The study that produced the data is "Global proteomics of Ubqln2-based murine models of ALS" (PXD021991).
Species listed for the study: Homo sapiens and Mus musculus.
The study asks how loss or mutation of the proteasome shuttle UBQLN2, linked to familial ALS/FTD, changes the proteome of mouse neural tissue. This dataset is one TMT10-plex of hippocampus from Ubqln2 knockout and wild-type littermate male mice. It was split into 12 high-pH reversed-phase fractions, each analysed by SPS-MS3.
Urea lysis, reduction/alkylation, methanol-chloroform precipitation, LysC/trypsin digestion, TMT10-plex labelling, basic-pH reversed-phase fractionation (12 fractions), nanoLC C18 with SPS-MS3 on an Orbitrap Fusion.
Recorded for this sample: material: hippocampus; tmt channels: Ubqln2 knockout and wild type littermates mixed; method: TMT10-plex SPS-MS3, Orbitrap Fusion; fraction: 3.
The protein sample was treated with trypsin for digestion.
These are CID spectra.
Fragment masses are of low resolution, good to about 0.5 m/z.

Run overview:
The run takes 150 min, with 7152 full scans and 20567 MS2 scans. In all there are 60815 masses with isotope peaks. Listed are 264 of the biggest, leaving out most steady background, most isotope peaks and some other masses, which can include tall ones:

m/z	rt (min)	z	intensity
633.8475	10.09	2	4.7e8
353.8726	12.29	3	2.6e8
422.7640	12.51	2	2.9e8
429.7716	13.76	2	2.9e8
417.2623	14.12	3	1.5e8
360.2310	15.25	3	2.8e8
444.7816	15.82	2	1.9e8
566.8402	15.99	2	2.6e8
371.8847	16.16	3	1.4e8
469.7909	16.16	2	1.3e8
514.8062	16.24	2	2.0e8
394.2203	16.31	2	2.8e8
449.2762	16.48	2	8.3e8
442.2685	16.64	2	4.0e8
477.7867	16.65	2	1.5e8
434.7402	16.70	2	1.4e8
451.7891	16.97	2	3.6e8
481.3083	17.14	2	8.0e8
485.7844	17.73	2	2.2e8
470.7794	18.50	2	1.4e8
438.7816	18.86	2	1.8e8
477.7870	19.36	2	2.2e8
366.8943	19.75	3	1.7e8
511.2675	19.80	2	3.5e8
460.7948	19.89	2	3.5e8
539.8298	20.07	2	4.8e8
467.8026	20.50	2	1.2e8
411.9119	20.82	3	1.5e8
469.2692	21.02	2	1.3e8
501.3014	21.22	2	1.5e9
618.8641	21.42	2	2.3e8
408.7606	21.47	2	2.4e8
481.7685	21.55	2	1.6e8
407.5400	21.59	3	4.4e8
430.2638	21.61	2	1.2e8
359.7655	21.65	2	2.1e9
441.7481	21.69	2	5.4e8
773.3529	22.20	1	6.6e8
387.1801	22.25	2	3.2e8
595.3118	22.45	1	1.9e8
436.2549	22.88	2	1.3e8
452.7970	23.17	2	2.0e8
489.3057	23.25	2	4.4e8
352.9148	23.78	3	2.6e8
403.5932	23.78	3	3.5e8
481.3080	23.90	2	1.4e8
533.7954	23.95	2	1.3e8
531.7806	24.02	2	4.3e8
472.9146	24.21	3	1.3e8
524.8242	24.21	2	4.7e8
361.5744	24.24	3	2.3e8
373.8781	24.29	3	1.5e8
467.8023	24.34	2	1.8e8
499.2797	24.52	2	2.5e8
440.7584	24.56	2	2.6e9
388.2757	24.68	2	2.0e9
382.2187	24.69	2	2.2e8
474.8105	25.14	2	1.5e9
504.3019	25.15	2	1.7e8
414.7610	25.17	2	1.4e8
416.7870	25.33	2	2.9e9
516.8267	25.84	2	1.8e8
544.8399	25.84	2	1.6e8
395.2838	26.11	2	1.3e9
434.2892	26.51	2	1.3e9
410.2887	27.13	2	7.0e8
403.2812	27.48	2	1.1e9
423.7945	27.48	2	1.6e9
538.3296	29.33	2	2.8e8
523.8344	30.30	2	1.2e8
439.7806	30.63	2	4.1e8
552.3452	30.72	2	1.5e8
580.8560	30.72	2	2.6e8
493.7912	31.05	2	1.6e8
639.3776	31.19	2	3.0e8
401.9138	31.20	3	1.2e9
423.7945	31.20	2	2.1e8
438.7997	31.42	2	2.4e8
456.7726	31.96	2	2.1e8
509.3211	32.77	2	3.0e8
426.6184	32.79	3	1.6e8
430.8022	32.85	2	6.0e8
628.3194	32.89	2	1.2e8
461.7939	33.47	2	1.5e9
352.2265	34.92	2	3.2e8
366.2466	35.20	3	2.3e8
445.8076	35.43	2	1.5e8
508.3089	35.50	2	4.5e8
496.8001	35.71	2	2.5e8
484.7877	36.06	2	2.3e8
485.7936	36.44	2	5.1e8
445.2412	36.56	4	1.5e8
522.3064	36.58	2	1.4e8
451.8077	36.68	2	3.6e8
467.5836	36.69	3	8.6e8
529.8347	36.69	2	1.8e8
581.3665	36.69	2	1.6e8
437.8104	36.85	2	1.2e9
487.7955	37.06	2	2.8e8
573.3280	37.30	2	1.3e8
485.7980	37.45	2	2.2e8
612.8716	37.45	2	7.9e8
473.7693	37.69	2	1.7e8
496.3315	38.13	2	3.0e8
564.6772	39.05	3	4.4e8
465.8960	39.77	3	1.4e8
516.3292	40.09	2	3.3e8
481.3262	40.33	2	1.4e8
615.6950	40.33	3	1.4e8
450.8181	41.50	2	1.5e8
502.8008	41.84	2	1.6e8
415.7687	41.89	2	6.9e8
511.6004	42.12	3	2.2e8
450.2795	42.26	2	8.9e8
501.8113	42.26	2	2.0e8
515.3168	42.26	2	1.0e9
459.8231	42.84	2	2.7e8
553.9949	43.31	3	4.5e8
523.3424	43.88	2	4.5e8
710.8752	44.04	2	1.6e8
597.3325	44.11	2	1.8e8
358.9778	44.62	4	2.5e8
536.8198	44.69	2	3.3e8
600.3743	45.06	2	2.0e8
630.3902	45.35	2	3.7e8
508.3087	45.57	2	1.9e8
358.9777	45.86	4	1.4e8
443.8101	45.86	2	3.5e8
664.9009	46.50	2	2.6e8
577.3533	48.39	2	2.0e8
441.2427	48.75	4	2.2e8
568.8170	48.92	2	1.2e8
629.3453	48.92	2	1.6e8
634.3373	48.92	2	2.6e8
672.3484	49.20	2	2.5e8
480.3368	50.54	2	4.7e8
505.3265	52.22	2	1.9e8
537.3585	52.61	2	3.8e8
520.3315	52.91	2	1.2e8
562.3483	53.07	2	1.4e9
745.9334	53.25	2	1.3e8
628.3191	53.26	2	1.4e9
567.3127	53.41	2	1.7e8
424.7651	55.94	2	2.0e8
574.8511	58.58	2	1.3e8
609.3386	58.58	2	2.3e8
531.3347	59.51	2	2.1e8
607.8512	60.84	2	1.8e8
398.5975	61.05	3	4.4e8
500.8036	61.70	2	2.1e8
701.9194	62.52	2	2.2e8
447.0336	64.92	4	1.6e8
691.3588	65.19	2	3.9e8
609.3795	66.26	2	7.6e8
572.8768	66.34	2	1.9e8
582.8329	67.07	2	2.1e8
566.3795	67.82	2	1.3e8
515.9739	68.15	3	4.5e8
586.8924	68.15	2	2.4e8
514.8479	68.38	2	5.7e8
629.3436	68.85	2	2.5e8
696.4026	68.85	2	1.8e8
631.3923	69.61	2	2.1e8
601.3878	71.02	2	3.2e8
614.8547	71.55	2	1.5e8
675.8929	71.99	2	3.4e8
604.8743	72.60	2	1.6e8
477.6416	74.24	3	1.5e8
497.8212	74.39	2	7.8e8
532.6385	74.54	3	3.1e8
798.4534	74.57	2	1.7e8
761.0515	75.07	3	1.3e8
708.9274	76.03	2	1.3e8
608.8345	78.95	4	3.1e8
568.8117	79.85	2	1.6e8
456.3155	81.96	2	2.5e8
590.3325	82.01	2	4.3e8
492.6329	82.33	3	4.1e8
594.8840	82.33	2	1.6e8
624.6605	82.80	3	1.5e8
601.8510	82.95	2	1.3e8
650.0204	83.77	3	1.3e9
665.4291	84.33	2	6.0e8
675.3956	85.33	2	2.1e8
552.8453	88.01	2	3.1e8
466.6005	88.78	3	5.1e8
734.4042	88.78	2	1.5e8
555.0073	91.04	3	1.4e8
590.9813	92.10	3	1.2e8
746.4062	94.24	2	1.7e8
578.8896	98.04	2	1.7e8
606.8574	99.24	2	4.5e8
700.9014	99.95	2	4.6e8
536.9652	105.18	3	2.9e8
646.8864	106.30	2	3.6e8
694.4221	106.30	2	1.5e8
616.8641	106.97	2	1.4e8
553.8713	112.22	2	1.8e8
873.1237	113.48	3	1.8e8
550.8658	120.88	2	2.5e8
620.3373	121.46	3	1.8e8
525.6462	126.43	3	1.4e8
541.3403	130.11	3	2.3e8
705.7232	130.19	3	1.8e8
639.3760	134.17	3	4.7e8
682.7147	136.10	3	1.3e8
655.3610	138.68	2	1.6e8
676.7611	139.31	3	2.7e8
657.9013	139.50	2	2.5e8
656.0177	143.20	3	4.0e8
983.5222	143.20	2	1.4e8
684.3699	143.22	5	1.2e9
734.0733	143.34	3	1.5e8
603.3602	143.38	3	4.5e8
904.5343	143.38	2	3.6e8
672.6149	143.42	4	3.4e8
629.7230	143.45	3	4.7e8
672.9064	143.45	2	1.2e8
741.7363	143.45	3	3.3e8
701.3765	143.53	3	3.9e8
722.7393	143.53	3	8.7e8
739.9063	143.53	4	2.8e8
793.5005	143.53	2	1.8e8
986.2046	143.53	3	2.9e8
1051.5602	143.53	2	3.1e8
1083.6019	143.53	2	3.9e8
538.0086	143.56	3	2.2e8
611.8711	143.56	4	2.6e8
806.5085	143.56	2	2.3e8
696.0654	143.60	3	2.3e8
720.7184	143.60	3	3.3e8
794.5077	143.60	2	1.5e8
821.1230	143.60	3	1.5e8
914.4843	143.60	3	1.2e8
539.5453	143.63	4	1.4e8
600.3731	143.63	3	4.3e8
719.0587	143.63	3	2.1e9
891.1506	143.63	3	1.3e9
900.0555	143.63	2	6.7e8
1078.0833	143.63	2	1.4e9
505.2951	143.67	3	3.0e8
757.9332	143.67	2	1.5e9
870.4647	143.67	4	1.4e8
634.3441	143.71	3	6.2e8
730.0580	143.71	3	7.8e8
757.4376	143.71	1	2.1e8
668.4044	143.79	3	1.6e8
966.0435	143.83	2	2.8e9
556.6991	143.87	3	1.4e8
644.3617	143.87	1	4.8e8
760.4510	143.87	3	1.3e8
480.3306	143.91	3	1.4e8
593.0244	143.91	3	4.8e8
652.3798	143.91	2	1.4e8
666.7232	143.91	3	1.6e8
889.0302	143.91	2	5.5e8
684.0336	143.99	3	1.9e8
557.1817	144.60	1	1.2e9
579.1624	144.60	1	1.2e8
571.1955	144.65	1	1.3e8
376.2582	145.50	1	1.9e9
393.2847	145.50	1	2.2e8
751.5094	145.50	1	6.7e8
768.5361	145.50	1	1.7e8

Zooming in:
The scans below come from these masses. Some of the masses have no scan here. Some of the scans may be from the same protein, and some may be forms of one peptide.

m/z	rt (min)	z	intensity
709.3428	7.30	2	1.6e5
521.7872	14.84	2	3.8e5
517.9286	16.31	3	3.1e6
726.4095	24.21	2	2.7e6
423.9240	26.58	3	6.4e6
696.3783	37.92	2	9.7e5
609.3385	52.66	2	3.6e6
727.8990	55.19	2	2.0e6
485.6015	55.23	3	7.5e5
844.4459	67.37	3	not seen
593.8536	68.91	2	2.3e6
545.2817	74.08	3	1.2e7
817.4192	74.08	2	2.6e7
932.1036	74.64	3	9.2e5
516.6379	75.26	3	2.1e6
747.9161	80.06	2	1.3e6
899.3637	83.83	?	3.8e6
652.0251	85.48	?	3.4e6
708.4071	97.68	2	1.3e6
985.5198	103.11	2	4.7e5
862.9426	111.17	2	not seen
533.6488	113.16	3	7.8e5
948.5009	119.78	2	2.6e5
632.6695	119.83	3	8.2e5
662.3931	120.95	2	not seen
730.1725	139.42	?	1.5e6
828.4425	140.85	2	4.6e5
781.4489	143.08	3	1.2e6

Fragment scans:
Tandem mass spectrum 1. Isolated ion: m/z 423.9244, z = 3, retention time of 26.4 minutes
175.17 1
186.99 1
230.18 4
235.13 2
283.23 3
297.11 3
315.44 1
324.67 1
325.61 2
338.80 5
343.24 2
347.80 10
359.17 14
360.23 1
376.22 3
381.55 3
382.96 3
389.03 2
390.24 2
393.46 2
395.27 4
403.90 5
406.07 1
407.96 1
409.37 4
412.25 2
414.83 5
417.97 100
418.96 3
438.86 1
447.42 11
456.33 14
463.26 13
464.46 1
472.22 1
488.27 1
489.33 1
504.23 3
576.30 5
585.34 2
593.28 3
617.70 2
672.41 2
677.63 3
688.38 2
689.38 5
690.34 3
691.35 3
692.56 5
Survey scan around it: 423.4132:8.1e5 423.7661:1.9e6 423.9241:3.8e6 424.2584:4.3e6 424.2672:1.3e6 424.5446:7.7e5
Top candidate: [TMT6plex]-EPHTISK[TMT6plex], secure, 98%
Protein: Lysophospholipase D GDPD1 (Gdpd1, Q9CRY7)
Fragment assignments: 417.97 p-H2O(3+), 359.17 b1, 456.33 y6(2+) or b2, 463.26 y2, 447.42 y6-H2O(2+) or b6(2+), 347.80 b4(2+), 297.11 b3(2+), 376.22 y1, 593.28 b3, 360.23 b1+i, 464.46 y2+i

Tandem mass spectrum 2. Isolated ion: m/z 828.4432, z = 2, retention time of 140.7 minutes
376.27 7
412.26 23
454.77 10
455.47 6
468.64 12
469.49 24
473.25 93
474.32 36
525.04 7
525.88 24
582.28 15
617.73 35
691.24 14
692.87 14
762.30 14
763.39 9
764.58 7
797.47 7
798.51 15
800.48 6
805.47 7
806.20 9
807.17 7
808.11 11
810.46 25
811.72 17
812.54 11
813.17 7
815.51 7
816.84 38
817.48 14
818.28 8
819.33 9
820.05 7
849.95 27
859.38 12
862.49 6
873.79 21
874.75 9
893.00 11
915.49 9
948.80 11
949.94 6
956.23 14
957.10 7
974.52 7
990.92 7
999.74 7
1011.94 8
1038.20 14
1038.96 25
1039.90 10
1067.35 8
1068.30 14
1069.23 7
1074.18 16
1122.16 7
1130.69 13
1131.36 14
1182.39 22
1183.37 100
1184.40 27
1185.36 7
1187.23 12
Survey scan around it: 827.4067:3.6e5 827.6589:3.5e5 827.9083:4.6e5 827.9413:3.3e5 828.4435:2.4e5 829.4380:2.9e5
Top candidate: unknown

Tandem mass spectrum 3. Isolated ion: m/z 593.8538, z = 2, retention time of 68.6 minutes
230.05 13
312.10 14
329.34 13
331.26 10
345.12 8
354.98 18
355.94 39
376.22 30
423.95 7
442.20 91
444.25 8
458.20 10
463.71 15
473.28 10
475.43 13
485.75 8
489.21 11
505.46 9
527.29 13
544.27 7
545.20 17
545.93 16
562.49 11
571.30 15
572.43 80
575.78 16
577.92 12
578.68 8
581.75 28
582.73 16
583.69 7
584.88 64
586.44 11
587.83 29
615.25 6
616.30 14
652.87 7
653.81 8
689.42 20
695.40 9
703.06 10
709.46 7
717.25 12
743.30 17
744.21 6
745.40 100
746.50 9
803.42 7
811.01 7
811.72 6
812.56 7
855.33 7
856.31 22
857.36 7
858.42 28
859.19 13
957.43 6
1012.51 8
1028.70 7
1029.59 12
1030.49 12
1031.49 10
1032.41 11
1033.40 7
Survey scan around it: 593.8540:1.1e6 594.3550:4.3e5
Top candidate: [TMT6plex]-TITAEIPGR, secure, 99%
Protein: Protein ARK2N (Ark2n, Q8BH50)
Fragment assignments: 745.40 b5, 442.20 y4, 584.88 p-H2O(2+), 858.42 b6, 856.31 y8, 545.20 b3, 743.30 y7, 571.30 y5, 616.30 b4, 312.10 y3-NH3, 527.29 b3-H2O, 331.26 b1, 746.50 b5+i, 444.25 b2, 1012.51 b8, 857.36 y8+i, 744.21 y7+i

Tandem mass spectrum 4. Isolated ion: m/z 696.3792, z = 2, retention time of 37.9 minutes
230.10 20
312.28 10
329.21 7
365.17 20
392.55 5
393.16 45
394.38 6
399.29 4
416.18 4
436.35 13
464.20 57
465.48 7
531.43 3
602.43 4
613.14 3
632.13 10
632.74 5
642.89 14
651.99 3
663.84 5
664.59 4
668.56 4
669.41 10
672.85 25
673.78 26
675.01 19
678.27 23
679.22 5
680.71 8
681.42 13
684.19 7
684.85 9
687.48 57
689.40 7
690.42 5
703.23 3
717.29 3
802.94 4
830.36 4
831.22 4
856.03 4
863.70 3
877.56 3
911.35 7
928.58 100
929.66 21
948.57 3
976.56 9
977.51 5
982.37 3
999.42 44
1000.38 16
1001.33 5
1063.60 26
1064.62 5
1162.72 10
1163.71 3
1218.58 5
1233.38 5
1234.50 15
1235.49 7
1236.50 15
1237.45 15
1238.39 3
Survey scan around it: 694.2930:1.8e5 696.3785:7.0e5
Top candidate: [TMT6plex]-YAPGATSVSPGR, secure, 99%
Protein: Sacsin (Sacs, Q9JLC8)
Fragment assignments: 928.58 y10, 464.20 b2, 687.48 p-H2O(2+), 393.16 b1, 999.42 y11, 1063.60 b9, 929.66 y10+i, 365.17 a1, 1000.38 y11+i, 436.35 a2, 976.56 b8, 911.35 y10-NH3, 329.21 y3, 689.40 b5, 1064.62 b9+i, 977.51 b8+i, 416.18 y4, 703.23 y7, 948.57 a8, 982.37 y11-NH3

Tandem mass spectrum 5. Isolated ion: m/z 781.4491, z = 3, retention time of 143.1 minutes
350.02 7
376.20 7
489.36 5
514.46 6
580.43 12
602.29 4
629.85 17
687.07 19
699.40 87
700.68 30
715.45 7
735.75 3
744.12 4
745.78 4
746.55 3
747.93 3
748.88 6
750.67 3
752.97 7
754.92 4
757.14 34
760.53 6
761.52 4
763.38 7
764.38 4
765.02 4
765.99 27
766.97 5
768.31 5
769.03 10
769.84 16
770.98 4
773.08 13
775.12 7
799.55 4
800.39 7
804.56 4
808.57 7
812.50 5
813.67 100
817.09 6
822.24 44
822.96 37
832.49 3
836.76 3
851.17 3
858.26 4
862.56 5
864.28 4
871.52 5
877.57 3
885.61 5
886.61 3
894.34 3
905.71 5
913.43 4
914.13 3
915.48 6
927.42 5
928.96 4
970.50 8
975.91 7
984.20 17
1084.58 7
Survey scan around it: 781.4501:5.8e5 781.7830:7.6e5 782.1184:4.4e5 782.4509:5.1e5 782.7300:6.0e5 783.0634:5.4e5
Top candidate: [TMT6plex]-FHPQYQEVNGTLPLIK[TMT6plex], secure, 99%
Protein: Sacsin (Sacs, Q9JLC8)
Fragment assignments: 699.40 y4, 822.24 b12(2+), 757.14 b11-H2O(2+) or b11-NH3(2+), 765.99 b11(2+), 687.07 b9(2+), 629.85 b8(2+), 984.20 b15(2+), 580.43 b7(2+), 970.50 y7, 1084.58 y8, 376.20 y1, 489.36 y2, 812.50 y5, 913.43 y6, 602.29 y3

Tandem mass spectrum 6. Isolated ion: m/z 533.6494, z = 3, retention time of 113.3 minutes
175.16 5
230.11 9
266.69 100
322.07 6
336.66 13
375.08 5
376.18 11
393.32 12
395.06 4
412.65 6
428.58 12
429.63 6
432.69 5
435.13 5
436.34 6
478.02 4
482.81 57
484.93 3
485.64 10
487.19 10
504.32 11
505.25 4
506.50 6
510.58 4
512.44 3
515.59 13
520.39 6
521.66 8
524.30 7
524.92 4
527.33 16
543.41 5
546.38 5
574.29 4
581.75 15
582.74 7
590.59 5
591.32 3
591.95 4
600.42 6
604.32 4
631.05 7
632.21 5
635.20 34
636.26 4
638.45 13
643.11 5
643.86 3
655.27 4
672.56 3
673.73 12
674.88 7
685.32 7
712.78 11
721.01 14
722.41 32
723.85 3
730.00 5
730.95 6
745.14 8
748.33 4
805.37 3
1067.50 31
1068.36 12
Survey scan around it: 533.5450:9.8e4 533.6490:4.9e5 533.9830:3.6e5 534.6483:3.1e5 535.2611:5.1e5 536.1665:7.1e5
Top candidate: [TMT6plex]-YIEIGFDK[TMT6plex]R, probable, 95%
Protein: Unconventional myosin-Va (Myo5a, Q99104)
Fragment assignments: 266.69 y2(2+), 482.81 y6(2+), 635.20 b3, 1067.50 b7, 1068.36 b7+i, 393.32 b1, 712.78 b8(2+), 175.16 y1, 636.26 b3+i, 748.33 b4, 805.37 b5

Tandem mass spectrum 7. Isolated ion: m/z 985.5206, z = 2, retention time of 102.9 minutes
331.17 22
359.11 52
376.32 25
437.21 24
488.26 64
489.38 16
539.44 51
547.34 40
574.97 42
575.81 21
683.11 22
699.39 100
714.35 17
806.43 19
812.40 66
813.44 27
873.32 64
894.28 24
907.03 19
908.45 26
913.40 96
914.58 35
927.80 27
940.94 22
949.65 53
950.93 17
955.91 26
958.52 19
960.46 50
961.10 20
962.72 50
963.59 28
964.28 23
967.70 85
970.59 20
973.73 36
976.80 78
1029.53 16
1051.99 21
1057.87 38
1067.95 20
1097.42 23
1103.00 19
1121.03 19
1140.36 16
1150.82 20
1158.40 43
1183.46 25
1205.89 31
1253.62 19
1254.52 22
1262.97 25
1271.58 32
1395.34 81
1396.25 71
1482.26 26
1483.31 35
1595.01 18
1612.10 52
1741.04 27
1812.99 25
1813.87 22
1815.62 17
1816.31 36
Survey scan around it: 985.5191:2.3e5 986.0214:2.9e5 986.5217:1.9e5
Top candidate: [TMT6plex]-EESPSNLATLC[Carbamidomethyl]YK[TMT6plex], secure, 99%
Protein: Protein HID1 (Hid1, Q8R1F6)
Fragment assignments: 699.39 y3, 913.40 y5, 1395.34 y10, 976.80 p-H2O(2+), 1396.25 y10+i, 812.40 y4, 488.26 b2, 873.32 b6, 359.11 b1, 1612.10 y12, 539.44 y2, 1158.40 b9, 574.97 b3, 547.34 a3, 914.58 y5+i, 1271.58 b10, 813.44 y4+i, 376.32 y1, 1097.42 y7, 331.17 a1, 1254.52 b10-NH3, 575.81 b3+i, 806.43 y12(2+), 1253.62 b10-H2O, 958.52 a7, 1140.36 b9-H2O, 1029.53 a8, 489.38 b2+i

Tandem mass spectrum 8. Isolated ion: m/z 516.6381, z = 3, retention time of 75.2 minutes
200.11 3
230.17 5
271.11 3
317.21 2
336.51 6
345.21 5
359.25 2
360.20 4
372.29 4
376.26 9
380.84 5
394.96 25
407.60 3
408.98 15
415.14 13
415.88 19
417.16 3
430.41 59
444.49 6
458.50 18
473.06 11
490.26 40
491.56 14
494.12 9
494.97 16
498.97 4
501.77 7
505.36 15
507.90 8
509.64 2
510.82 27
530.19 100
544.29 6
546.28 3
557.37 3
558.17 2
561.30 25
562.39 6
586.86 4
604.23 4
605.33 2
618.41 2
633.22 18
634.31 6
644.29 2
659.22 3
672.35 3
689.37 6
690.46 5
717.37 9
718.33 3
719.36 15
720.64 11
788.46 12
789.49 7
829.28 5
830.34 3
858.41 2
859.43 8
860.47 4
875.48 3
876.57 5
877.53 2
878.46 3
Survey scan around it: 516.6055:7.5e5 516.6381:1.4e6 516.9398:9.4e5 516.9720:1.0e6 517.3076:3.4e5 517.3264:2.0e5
Top candidate: [TMT6plex]-C[Carbamidomethyl]TLLAAQANK[TMT6plex], secure, 99%
Protein: Rabankyrin-5 (Ankfy1, Q810B6)
Fragment assignments: 530.19 b8(2+), 430.41 b6(2+), 490.26 y2, 510.82 p-H2O(3+), 561.30 y3, 394.96 b5(2+), 788.46 b5, 376.26 y1, 717.37 b4, 494.12 b7(2+), 859.43 b6, 789.49 b5+i, 562.39 y3+i, 689.37 y4, 544.29 y3-NH3, 380.84 y5(2+), 604.23 b3, 860.47 b6+i, 586.86 b9(2+), 672.35 y4-NH3, 718.33 b4+i

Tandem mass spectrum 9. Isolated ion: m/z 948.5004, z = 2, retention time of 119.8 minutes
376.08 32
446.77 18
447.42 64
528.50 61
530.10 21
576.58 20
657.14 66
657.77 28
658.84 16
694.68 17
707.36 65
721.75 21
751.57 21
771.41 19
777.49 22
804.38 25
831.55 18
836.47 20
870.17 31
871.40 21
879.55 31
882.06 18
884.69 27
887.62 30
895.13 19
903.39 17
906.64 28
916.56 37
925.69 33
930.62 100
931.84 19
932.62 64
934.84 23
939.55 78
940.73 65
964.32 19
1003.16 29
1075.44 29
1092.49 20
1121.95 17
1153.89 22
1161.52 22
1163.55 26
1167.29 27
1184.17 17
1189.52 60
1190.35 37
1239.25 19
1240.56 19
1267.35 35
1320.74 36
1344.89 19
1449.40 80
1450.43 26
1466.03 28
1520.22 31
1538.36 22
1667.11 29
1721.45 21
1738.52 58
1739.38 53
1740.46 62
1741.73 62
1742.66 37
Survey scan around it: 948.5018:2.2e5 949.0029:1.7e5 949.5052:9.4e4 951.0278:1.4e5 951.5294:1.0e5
Top candidate: [TMT6plex]-GLQEFQQEMEAK[TMT6plex], secure, 99%
Protein: Phosphatidylinositol 3,4,5-trisphosphate-dependent Rac exchanger 2 protein (Prex2, Q3LAC4)
Fragment assignments: 939.55 p-H2O(2+), 657.14 b4, 707.36 y4, 447.42 y2, 932.62 b6, 528.50 b3, 1189.52 b8, 1190.35 b8+i, 1320.74 b9, 376.08 y1, 1075.44 y7-NH3, 804.38 b5, 836.47 y5, 1092.49 y7, 964.32 y6

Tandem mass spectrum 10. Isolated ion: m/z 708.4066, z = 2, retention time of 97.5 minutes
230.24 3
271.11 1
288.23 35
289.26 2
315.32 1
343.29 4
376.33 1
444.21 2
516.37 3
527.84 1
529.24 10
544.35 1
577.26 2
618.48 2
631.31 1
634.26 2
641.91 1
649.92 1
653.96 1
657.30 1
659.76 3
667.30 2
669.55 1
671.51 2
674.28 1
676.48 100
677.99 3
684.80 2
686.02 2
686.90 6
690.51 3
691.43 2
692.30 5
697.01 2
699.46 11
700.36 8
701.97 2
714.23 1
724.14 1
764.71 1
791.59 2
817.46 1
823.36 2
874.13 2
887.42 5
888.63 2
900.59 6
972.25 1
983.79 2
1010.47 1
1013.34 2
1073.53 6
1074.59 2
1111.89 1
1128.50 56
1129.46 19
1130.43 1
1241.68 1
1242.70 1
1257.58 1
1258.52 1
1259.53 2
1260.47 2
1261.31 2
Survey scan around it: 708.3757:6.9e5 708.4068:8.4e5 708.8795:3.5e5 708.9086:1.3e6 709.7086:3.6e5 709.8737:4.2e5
Top candidate: [TMT6plex]-ITGVNGEIDIR, secure, 99%
Protein: Bridge-like lipid transfer protein family member 3B (Bltp3b, A2RSJ4)
Fragment assignments: 1128.50 b9, 288.23 y2, 1129.46 b9+i, 699.46 p-H2O(2+), 900.59 b7, 1073.53 y10, 343.29 b1, 516.37 y4, 1013.34 b8, 1074.59 y10+i

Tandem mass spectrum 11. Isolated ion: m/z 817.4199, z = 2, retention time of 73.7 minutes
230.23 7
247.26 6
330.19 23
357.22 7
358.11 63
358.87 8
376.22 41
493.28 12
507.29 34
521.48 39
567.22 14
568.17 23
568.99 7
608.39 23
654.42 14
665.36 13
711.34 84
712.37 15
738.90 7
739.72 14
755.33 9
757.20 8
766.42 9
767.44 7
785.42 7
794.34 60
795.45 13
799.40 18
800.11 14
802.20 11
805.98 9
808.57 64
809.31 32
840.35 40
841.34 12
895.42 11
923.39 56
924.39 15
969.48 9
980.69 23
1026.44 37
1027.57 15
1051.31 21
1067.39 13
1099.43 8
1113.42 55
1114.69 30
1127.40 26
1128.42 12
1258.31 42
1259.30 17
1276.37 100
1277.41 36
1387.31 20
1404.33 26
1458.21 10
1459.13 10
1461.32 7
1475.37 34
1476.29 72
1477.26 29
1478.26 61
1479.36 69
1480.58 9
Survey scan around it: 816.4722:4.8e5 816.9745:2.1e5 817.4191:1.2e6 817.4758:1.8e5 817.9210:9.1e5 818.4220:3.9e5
Top candidate: [TMT6plex]-QYSGEEGFMK[TMT6plex], secure, 99%
Protein: Unconventional myosin-Va (Myo5a, Q99104)
Fragment assignments: 1276.37 y9, 711.34 y4, 808.57 p-H2O(2+), 358.11 b1, 794.34 b5, 923.39 b6, 1113.42 y8, 376.22 y1, 840.35 y5, 1026.44 y7, 1277.41 y9+i, 507.29 y2, 809.31 p-NH3(2+), 1127.40 b8, 608.39 b3, 330.19 a1, 1027.57 y7+i, 712.37 y4+i, 924.39 b6+i, 654.42 y3, 665.36 b4, 795.45 b5+i, 841.34 y5+i, 1128.42 b8+i, 493.28 a2, 895.42 a6, 969.48 y6, 1099.43 a8

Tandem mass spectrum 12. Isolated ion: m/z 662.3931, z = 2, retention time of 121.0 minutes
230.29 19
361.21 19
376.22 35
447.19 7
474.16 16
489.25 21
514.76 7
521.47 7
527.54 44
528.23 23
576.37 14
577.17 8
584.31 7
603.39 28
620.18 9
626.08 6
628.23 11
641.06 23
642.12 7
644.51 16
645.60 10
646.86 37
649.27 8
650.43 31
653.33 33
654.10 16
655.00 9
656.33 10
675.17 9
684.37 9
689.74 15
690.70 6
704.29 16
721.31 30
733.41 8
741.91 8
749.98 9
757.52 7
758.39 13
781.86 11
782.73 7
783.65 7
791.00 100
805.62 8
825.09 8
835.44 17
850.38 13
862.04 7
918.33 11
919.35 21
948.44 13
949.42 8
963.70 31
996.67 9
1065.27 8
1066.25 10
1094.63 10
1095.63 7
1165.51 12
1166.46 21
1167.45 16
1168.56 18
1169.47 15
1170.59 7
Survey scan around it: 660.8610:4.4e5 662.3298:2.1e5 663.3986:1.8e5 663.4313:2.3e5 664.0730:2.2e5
Top candidate: [TMT6plex]-MLETMIK[TMT6plex], probable, 90%
Protein: MICAL-like protein 1 (Micall1, Q8BGT6)
Fragment assignments: 376.22 y1, 653.33 p-H2O(2+), 963.70 y6, 721.31 y4, 603.39 b3 or y3-NH3, 489.25 y2, 361.21 b1, 835.44 b5, 704.29 b4, 474.16 b2, 850.38 y5, 948.44 b6, 620.18 y3, 949.42 b6+i

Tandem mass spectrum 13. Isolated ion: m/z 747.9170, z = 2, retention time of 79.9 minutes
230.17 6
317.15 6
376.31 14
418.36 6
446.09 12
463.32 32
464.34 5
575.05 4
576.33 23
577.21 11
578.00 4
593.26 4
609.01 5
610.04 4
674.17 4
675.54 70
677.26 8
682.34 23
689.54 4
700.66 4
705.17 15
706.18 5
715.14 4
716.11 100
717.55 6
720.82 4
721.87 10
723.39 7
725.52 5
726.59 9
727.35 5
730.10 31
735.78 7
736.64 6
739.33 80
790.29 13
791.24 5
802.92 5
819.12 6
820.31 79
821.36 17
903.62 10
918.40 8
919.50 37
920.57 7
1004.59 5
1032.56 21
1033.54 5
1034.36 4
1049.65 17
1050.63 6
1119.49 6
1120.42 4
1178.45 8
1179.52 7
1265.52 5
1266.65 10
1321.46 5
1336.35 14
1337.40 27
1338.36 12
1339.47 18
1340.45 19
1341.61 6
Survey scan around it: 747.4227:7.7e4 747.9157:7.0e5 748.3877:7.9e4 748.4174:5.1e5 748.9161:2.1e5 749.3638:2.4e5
Top candidate: [TMT6plex]-SEMQDVISK[TMT6plex], secure, 99%
Protein: Phosphatidylinositol 3,4,5-trisphosphate-dependent Rac exchanger 2 protein (Prex2, Q3LAC4)
Fragment assignments: 739.33 p-H2O(2+), 820.31 b5, 675.54 y4, 919.50 b6, 463.32 y2, 576.33 y3, 1032.56 b7, 821.36 b5+i, 1049.65 y7, 705.17 b4, 376.31 y1, 790.29 y5, 446.09 b2, 918.40 y6, 677.26 a4, 920.57 b6+i, 317.15 b1, 1119.49 b8, 1050.63 y7+i, 418.36 a2, 706.18 b4+i, 464.34 y2+i, 791.24 y5+i, 1033.54 b7+i, 1004.59 a7, 1120.42 b8+i

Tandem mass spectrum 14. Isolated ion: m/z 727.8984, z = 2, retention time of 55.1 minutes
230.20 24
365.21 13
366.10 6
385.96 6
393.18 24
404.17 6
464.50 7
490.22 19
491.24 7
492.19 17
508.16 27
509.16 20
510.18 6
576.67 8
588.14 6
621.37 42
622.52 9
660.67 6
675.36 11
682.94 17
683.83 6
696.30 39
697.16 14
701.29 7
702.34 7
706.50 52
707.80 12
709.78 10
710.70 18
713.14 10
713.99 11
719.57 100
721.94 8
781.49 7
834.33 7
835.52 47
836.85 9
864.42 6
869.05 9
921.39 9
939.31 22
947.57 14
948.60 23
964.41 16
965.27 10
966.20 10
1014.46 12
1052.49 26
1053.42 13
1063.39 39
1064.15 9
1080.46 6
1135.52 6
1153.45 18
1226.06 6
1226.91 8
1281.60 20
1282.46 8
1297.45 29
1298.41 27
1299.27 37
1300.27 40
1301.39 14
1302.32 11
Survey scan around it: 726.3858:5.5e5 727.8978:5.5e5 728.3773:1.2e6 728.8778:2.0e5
Top candidate: [TMT6plex]-YDLTNENK[TMT6plex], probable, 95%
Protein: Neuroendocrine convertase 1 (Pcsk1, P63239)
Fragment assignments: 621.37 b3, 508.16 b2, 393.18 b1, 490.22 y2 or b2-H2O, 947.57 y6, 365.21 a1, 622.52 b3+i, 834.33 y5

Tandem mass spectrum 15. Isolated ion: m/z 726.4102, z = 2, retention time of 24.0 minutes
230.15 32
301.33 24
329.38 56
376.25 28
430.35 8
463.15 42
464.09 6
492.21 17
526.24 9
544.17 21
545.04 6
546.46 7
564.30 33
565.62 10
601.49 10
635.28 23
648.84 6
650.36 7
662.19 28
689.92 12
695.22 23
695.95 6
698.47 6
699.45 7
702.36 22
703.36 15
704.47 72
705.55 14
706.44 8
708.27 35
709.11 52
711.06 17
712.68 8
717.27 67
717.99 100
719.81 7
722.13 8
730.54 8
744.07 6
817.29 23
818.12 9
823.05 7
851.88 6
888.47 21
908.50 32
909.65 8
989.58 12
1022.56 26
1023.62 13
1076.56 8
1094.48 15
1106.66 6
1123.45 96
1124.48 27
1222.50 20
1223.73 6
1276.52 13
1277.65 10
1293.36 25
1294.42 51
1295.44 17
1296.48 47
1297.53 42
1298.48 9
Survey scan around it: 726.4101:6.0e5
Top candidate: [TMT6plex]-VTNGESATSK[TMT6plex], secure, 99%
Protein: DmX-like protein 1 (Dmxl1, Q6PNC0)
Fragment assignments: 1123.45 y9, 717.27 p-H2O(2+), 329.38 b1, 463.15 y2, 564.30 y3, 908.50 y7, 376.25 y1, 1124.48 y9+i, 1022.56 y8, 301.33 a1, 817.29 b6, 635.28 y4, 702.36 a5, 888.47 b7, 544.17 b3, 1023.62 y8+i, 989.58 b8, 601.49 b4, 818.12 b6+i, 526.24 b3-H2O, 730.54 b5, 909.65 y7+i, 430.35 b2, 1076.56 b9, 546.46 y3-H2O, 464.09 y2+i, 1106.66 y9-NH3, 545.04 b3+i

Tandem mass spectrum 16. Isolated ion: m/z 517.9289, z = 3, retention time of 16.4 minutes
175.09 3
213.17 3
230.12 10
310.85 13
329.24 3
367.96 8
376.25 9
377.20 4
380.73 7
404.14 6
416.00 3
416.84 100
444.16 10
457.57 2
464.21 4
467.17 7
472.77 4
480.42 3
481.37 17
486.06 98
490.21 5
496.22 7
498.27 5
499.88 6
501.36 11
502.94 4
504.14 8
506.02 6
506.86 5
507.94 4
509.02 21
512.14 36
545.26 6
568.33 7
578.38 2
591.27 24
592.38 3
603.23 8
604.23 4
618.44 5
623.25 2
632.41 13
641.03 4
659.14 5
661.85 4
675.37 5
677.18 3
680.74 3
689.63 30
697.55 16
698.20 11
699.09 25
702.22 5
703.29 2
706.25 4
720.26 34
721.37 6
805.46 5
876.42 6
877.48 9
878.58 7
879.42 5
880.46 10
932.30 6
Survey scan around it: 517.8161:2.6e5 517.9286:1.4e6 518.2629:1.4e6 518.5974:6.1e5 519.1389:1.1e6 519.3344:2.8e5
Top candidate: [TMT6plex]-FSRPDESSQNR, secure, 99%
Protein: Sacsin (Sacs, Q9JLC8)
Fragment assignments: 416.84 b5(2+), 512.14 p-H2O(3+), 720.26 y6, 689.63 b10(2+), 591.27 y5, 481.37 b6(2+), 632.41 b9(2+), 310.85 b3(2+), 504.14 y4, 603.23 b3-NH3, 568.33 b8(2+), 932.30 y8, 721.37 y6+i, 464.21 b2, 175.09 y1

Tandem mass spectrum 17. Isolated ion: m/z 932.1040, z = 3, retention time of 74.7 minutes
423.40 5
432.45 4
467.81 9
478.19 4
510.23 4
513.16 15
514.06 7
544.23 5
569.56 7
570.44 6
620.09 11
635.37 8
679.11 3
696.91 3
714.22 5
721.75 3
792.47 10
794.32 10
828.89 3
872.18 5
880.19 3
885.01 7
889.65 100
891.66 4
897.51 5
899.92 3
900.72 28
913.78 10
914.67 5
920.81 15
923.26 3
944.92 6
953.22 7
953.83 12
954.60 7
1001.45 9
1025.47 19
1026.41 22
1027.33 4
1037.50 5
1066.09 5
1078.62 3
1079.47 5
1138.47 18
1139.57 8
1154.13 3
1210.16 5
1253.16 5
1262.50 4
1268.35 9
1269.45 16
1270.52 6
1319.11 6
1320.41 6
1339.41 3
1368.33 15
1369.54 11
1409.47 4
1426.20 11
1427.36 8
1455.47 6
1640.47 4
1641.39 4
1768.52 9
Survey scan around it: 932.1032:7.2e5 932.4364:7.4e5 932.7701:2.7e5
Top candidate: [TMT6plex]-YQGTDC[Carbamidomethyl]ALMVSANQHPATTC[Carbamidomethyl]SPR, secure, 99%
Protein: 5-oxoprolinase (Oplah, Q8K010)
Fragment assignments: 889.65 y8, 1026.41 y9, 1025.47 b7, 1138.47 b8 or b19(2+), 1269.45 b9, 920.81 y17(2+), 513.16 b7(2+), 1368.33 b10, 953.83 b15(2+), 620.09 y5, 794.32 b5, 792.47 y7, 1268.35 y11, 1768.52 b14, 1001.45 y18(2+), 885.01 b14(2+), 1455.47 b11, 1270.52 b9+i, 1253.16 b21-H2O(2+), 1037.50 b17(2+), 1027.33 y9+i, 1640.47 b13, 1641.39 b13+i, 679.11 b4, 1339.41 y12, 828.89 y15(2+)

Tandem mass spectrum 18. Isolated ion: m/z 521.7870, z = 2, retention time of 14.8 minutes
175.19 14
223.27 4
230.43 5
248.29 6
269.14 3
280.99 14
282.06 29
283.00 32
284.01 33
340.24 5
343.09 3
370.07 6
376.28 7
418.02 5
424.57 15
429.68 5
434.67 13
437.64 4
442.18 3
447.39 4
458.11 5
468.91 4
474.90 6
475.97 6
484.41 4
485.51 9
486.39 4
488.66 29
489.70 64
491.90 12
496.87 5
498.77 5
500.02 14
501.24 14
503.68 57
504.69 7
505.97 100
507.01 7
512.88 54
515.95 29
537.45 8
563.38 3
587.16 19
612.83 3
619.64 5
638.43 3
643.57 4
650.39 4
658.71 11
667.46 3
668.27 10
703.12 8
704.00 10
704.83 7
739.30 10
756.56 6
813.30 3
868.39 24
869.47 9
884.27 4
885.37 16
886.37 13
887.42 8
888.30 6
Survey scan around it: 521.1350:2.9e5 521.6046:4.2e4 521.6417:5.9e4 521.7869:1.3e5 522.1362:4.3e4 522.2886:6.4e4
Top candidate: [TMT6plex]-GHLMAER, probable, 95%
Protein: PEX5-related protein (Pex5l, Q8C437)
Fragment assignments: 505.97 y4, 512.88 p-H2O(2+), 868.39 b6, 175.19 y1, 434.67 b6(2+), 739.30 b5, 668.27 b4, 869.47 b6+i, 537.45 b3, 507.01 y4+i, 650.39 b4-H2O

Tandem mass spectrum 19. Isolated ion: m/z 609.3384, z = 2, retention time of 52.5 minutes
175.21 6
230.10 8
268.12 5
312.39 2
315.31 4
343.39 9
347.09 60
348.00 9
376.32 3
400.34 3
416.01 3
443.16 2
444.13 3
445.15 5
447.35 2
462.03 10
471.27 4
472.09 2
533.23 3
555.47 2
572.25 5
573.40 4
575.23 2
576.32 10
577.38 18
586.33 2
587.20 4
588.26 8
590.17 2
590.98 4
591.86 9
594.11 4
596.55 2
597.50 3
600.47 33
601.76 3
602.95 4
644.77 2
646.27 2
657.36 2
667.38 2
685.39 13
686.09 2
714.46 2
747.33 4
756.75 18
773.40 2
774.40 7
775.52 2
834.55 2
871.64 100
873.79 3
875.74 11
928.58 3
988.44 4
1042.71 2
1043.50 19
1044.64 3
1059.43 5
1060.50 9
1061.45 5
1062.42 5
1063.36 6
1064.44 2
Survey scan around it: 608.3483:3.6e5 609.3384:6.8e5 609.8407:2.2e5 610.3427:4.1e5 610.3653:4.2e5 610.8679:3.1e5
Top candidate: [TMT6plex]-LGATLAN[Deamidated]GDR, secure, 99%
Protein: PEX5-related protein (Pex5l, Q8C437)
Fragment assignments: 871.64 b7, 347.09 y3, 600.47 p-H2O(2+), 1043.50 b9, 756.75 b6, 685.39 b5, 462.03 y4, 343.39 b1, 175.21 y1, 572.25 b4, 445.15 y4-NH3, 747.33 y7, 471.27 b3, 315.31 a1, 1044.64 b9+i, 533.23 y5, 400.34 b2, 444.13 y4-H2O, 928.58 b8, 472.09 b3+i

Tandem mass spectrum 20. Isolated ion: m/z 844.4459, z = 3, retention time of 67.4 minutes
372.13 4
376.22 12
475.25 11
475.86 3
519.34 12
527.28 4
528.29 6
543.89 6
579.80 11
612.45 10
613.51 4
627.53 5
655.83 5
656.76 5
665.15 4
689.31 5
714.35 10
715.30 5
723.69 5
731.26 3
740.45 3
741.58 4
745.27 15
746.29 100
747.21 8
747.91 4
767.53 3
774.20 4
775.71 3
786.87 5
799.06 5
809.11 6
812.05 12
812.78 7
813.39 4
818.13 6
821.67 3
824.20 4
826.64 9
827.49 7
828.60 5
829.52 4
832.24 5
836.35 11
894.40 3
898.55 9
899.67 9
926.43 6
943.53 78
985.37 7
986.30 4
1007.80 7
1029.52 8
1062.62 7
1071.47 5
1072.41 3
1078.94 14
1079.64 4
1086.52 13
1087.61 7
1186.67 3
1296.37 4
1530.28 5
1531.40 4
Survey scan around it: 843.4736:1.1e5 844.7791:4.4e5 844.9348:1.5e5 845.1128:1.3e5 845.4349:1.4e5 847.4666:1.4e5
Top candidate: [TMT6plex]-SMAPEPTQSSTVTSSAQHVK[TMT6plex], secure, 99%
Protein: Bridge-like lipid transfer protein family member 3B (Bltp3b, A2RSJ4)
Fragment assignments: 943.53 b7, 745.27 b5, 1078.94 b19(2+), 1086.52 y8, 519.34 b3, 376.22 y1, 579.80 b9(2+), 475.25 y2, 836.35 y14-H2O(2+), 714.35 b12-H2O(2+), 612.45 y3, 898.55 y6, 1087.61 y8+i, 985.37 y7, 543.89 y8(2+), 1071.47 b8, 986.30 y7+i, 613.51 y3+i, 1072.41 b8+i, 740.45 y4

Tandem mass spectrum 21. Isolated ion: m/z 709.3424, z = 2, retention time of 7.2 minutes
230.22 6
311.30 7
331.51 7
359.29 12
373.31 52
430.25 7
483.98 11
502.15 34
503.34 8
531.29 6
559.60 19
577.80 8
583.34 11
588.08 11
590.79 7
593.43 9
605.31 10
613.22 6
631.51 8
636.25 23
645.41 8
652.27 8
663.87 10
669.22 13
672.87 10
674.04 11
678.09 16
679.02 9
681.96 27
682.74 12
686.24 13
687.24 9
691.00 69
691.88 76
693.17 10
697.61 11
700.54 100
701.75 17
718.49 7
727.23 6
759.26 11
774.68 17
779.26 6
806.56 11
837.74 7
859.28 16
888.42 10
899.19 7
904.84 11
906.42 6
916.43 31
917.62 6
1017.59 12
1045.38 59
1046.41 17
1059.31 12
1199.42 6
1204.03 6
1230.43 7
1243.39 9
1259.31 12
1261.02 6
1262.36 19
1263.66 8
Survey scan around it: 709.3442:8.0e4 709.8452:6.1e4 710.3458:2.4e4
Top candidate: [TMT6plex]-EAENNEEPTR, secure, 99%
Protein: Voltage-dependent N-type calcium channel subunit alpha-1B (Cacna1b, O55017)
Fragment assignments: 700.54 p-H2O(2+), 1045.38 b7, 373.31 y3 or y6(2+), 502.15 y4, 916.43 b6, 1046.41 b7+i, 859.28 y7, 1059.31 y9, 359.29 b1, 888.42 a6, 1243.39 b9, 645.41 a4, 503.34 y4+i, 631.51 y5, 430.25 b2, 899.19 b6-NH3, 917.62 b6+i, 727.23 y6-H2O, 613.22 y5-H2O, 531.29 a3

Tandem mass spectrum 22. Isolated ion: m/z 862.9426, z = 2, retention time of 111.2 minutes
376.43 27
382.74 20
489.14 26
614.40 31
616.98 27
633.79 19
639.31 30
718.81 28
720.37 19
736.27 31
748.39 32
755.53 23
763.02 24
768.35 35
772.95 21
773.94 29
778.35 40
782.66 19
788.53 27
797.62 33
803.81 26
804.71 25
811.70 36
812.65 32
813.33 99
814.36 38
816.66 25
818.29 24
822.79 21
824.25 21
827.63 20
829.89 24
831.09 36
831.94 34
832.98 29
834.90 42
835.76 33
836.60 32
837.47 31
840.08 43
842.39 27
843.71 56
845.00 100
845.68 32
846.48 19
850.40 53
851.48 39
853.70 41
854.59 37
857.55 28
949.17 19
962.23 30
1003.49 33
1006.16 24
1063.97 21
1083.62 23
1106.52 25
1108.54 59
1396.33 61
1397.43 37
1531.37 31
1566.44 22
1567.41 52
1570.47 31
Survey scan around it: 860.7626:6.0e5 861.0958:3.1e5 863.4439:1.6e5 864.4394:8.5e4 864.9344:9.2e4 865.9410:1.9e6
Top candidate: [TMT6plex]-VC[Carbamidomethyl]QFGALC[Carbamidomethyl]SLQGR, outside chance, 30%
Protein: Sacsin (Sacs, Q9JLC8), if the peptide is right
Fragment assignments: 1108.54 y10, 853.70 p-H2O(2+), 489.14 b2, 720.37 y6

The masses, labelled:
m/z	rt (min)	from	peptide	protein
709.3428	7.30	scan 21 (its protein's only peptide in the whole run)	[TMT6plex]-EAENNEEPTR	Cacna1b (rests on one peptide)
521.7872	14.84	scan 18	[TMT6plex]-GHLMAER	Pex5l
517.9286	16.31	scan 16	[TMT6plex]-FSRPDESSQNR	Sacs
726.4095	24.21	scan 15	[TMT6plex]-VTNGESATSK[TMT6plex]	Dmxl1
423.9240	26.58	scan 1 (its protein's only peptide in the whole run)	[TMT6plex]-EPHTISK[TMT6plex]	Gdpd1 (rests on one peptide)
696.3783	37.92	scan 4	[TMT6plex]-YAPGATSVSPGR	Sacs
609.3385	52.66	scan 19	[TMT6plex]-LGATLAN[Deamidated]GDR	Pex5l
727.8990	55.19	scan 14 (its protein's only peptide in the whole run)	[TMT6plex]-YDLTNENK[TMT6plex]	Pcsk1 (rests on one peptide)
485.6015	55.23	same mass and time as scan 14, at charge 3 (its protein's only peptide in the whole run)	[TMT6plex]-YDLTNENK[TMT6plex]	Pcsk1 (rests on one peptide)
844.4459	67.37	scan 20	[TMT6plex]-SMAPEPTQSSTVTSSAQHVK[TMT6plex]	Bltp3b
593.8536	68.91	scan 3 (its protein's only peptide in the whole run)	[TMT6plex]-TITAEIPGR	Ark2n (rests on one peptide)
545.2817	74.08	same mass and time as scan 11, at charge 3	[TMT6plex]-QYSGEEGFMK[TMT6plex]	Myo5a
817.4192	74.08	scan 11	[TMT6plex]-QYSGEEGFMK[TMT6plex]	Myo5a
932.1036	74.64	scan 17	[TMT6plex]-YQGTDC[Carbamidomethyl]ALMVSANQHPATTC[Carbamidomethyl]SPR	Oplah
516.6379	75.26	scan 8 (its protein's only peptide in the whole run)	[TMT6plex]-C[Carbamidomethyl]TLLAAQANK[TMT6plex]	Ankfy1 (rests on one peptide)
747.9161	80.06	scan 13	[TMT6plex]-SEMQDVISK[TMT6plex]	Prex2
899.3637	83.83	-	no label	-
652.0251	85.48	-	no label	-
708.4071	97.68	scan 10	[TMT6plex]-ITGVNGEIDIR	Bltp3b
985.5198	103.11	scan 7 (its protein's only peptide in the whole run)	[TMT6plex]-EESPSNLATLC[Carbamidomethyl]YK[TMT6plex]	Hid1 (rests on one peptide)
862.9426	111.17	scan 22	[TMT6plex]-VC[Carbamidomethyl]QFGALC[Carbamidomethyl]SLQGR (only a guess)	Sacs, if the peptide is right
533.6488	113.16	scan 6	[TMT6plex]-YIEIGFDK[TMT6plex]R	Myo5a
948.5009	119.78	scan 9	[TMT6plex]-GLQEFQQEMEAK[TMT6plex]	Prex2
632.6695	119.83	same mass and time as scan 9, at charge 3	[TMT6plex]-GLQEFQQEMEAK[TMT6plex]	Prex2
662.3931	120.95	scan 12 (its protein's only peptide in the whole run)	[TMT6plex]-MLETMIK[TMT6plex]	Micall1 (rests on one peptide)
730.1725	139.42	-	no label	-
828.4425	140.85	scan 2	no label	-
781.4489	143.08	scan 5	[TMT6plex]-FHPQYQEVNGTLPLIK[TMT6plex]	Sacs

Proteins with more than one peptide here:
- Scans 4, 5 and 16: 3 peptides of Sacsin (Sacs, Q9JLC8). These scans cover residues 2656-2667, 3668-3683 and 4247-4257 of its 4582 residues. Scan 22 may belong here too.
- Scans 6 and 11: 2 peptides of Unconventional myosin-Va (Myo5a, Q99104). These scans cover residues 223-231 and 1568-1577 of its 1853 residues.
- Scans 9 and 13: 2 peptides of Phosphatidylinositol 3,4,5-trisphosphate-dependent Rac exchanger 2 protein (Prex2, Q3LAC4). These scans cover residues 465-473 and 1188-1199 of its 1598 residues.
- Scans 10 and 20: 2 peptides of Bridge-like lipid transfer protein family member 3B (Bltp3b, A2RSJ4). These scans cover residues 273-292 and 1195-1205 of its 1457 residues.
- Scans 18 and 19: 2 peptides of PEX5-related protein (Pex5l, Q8C437). These scans cover residues 131-137 and 455-464 of its 567 residues.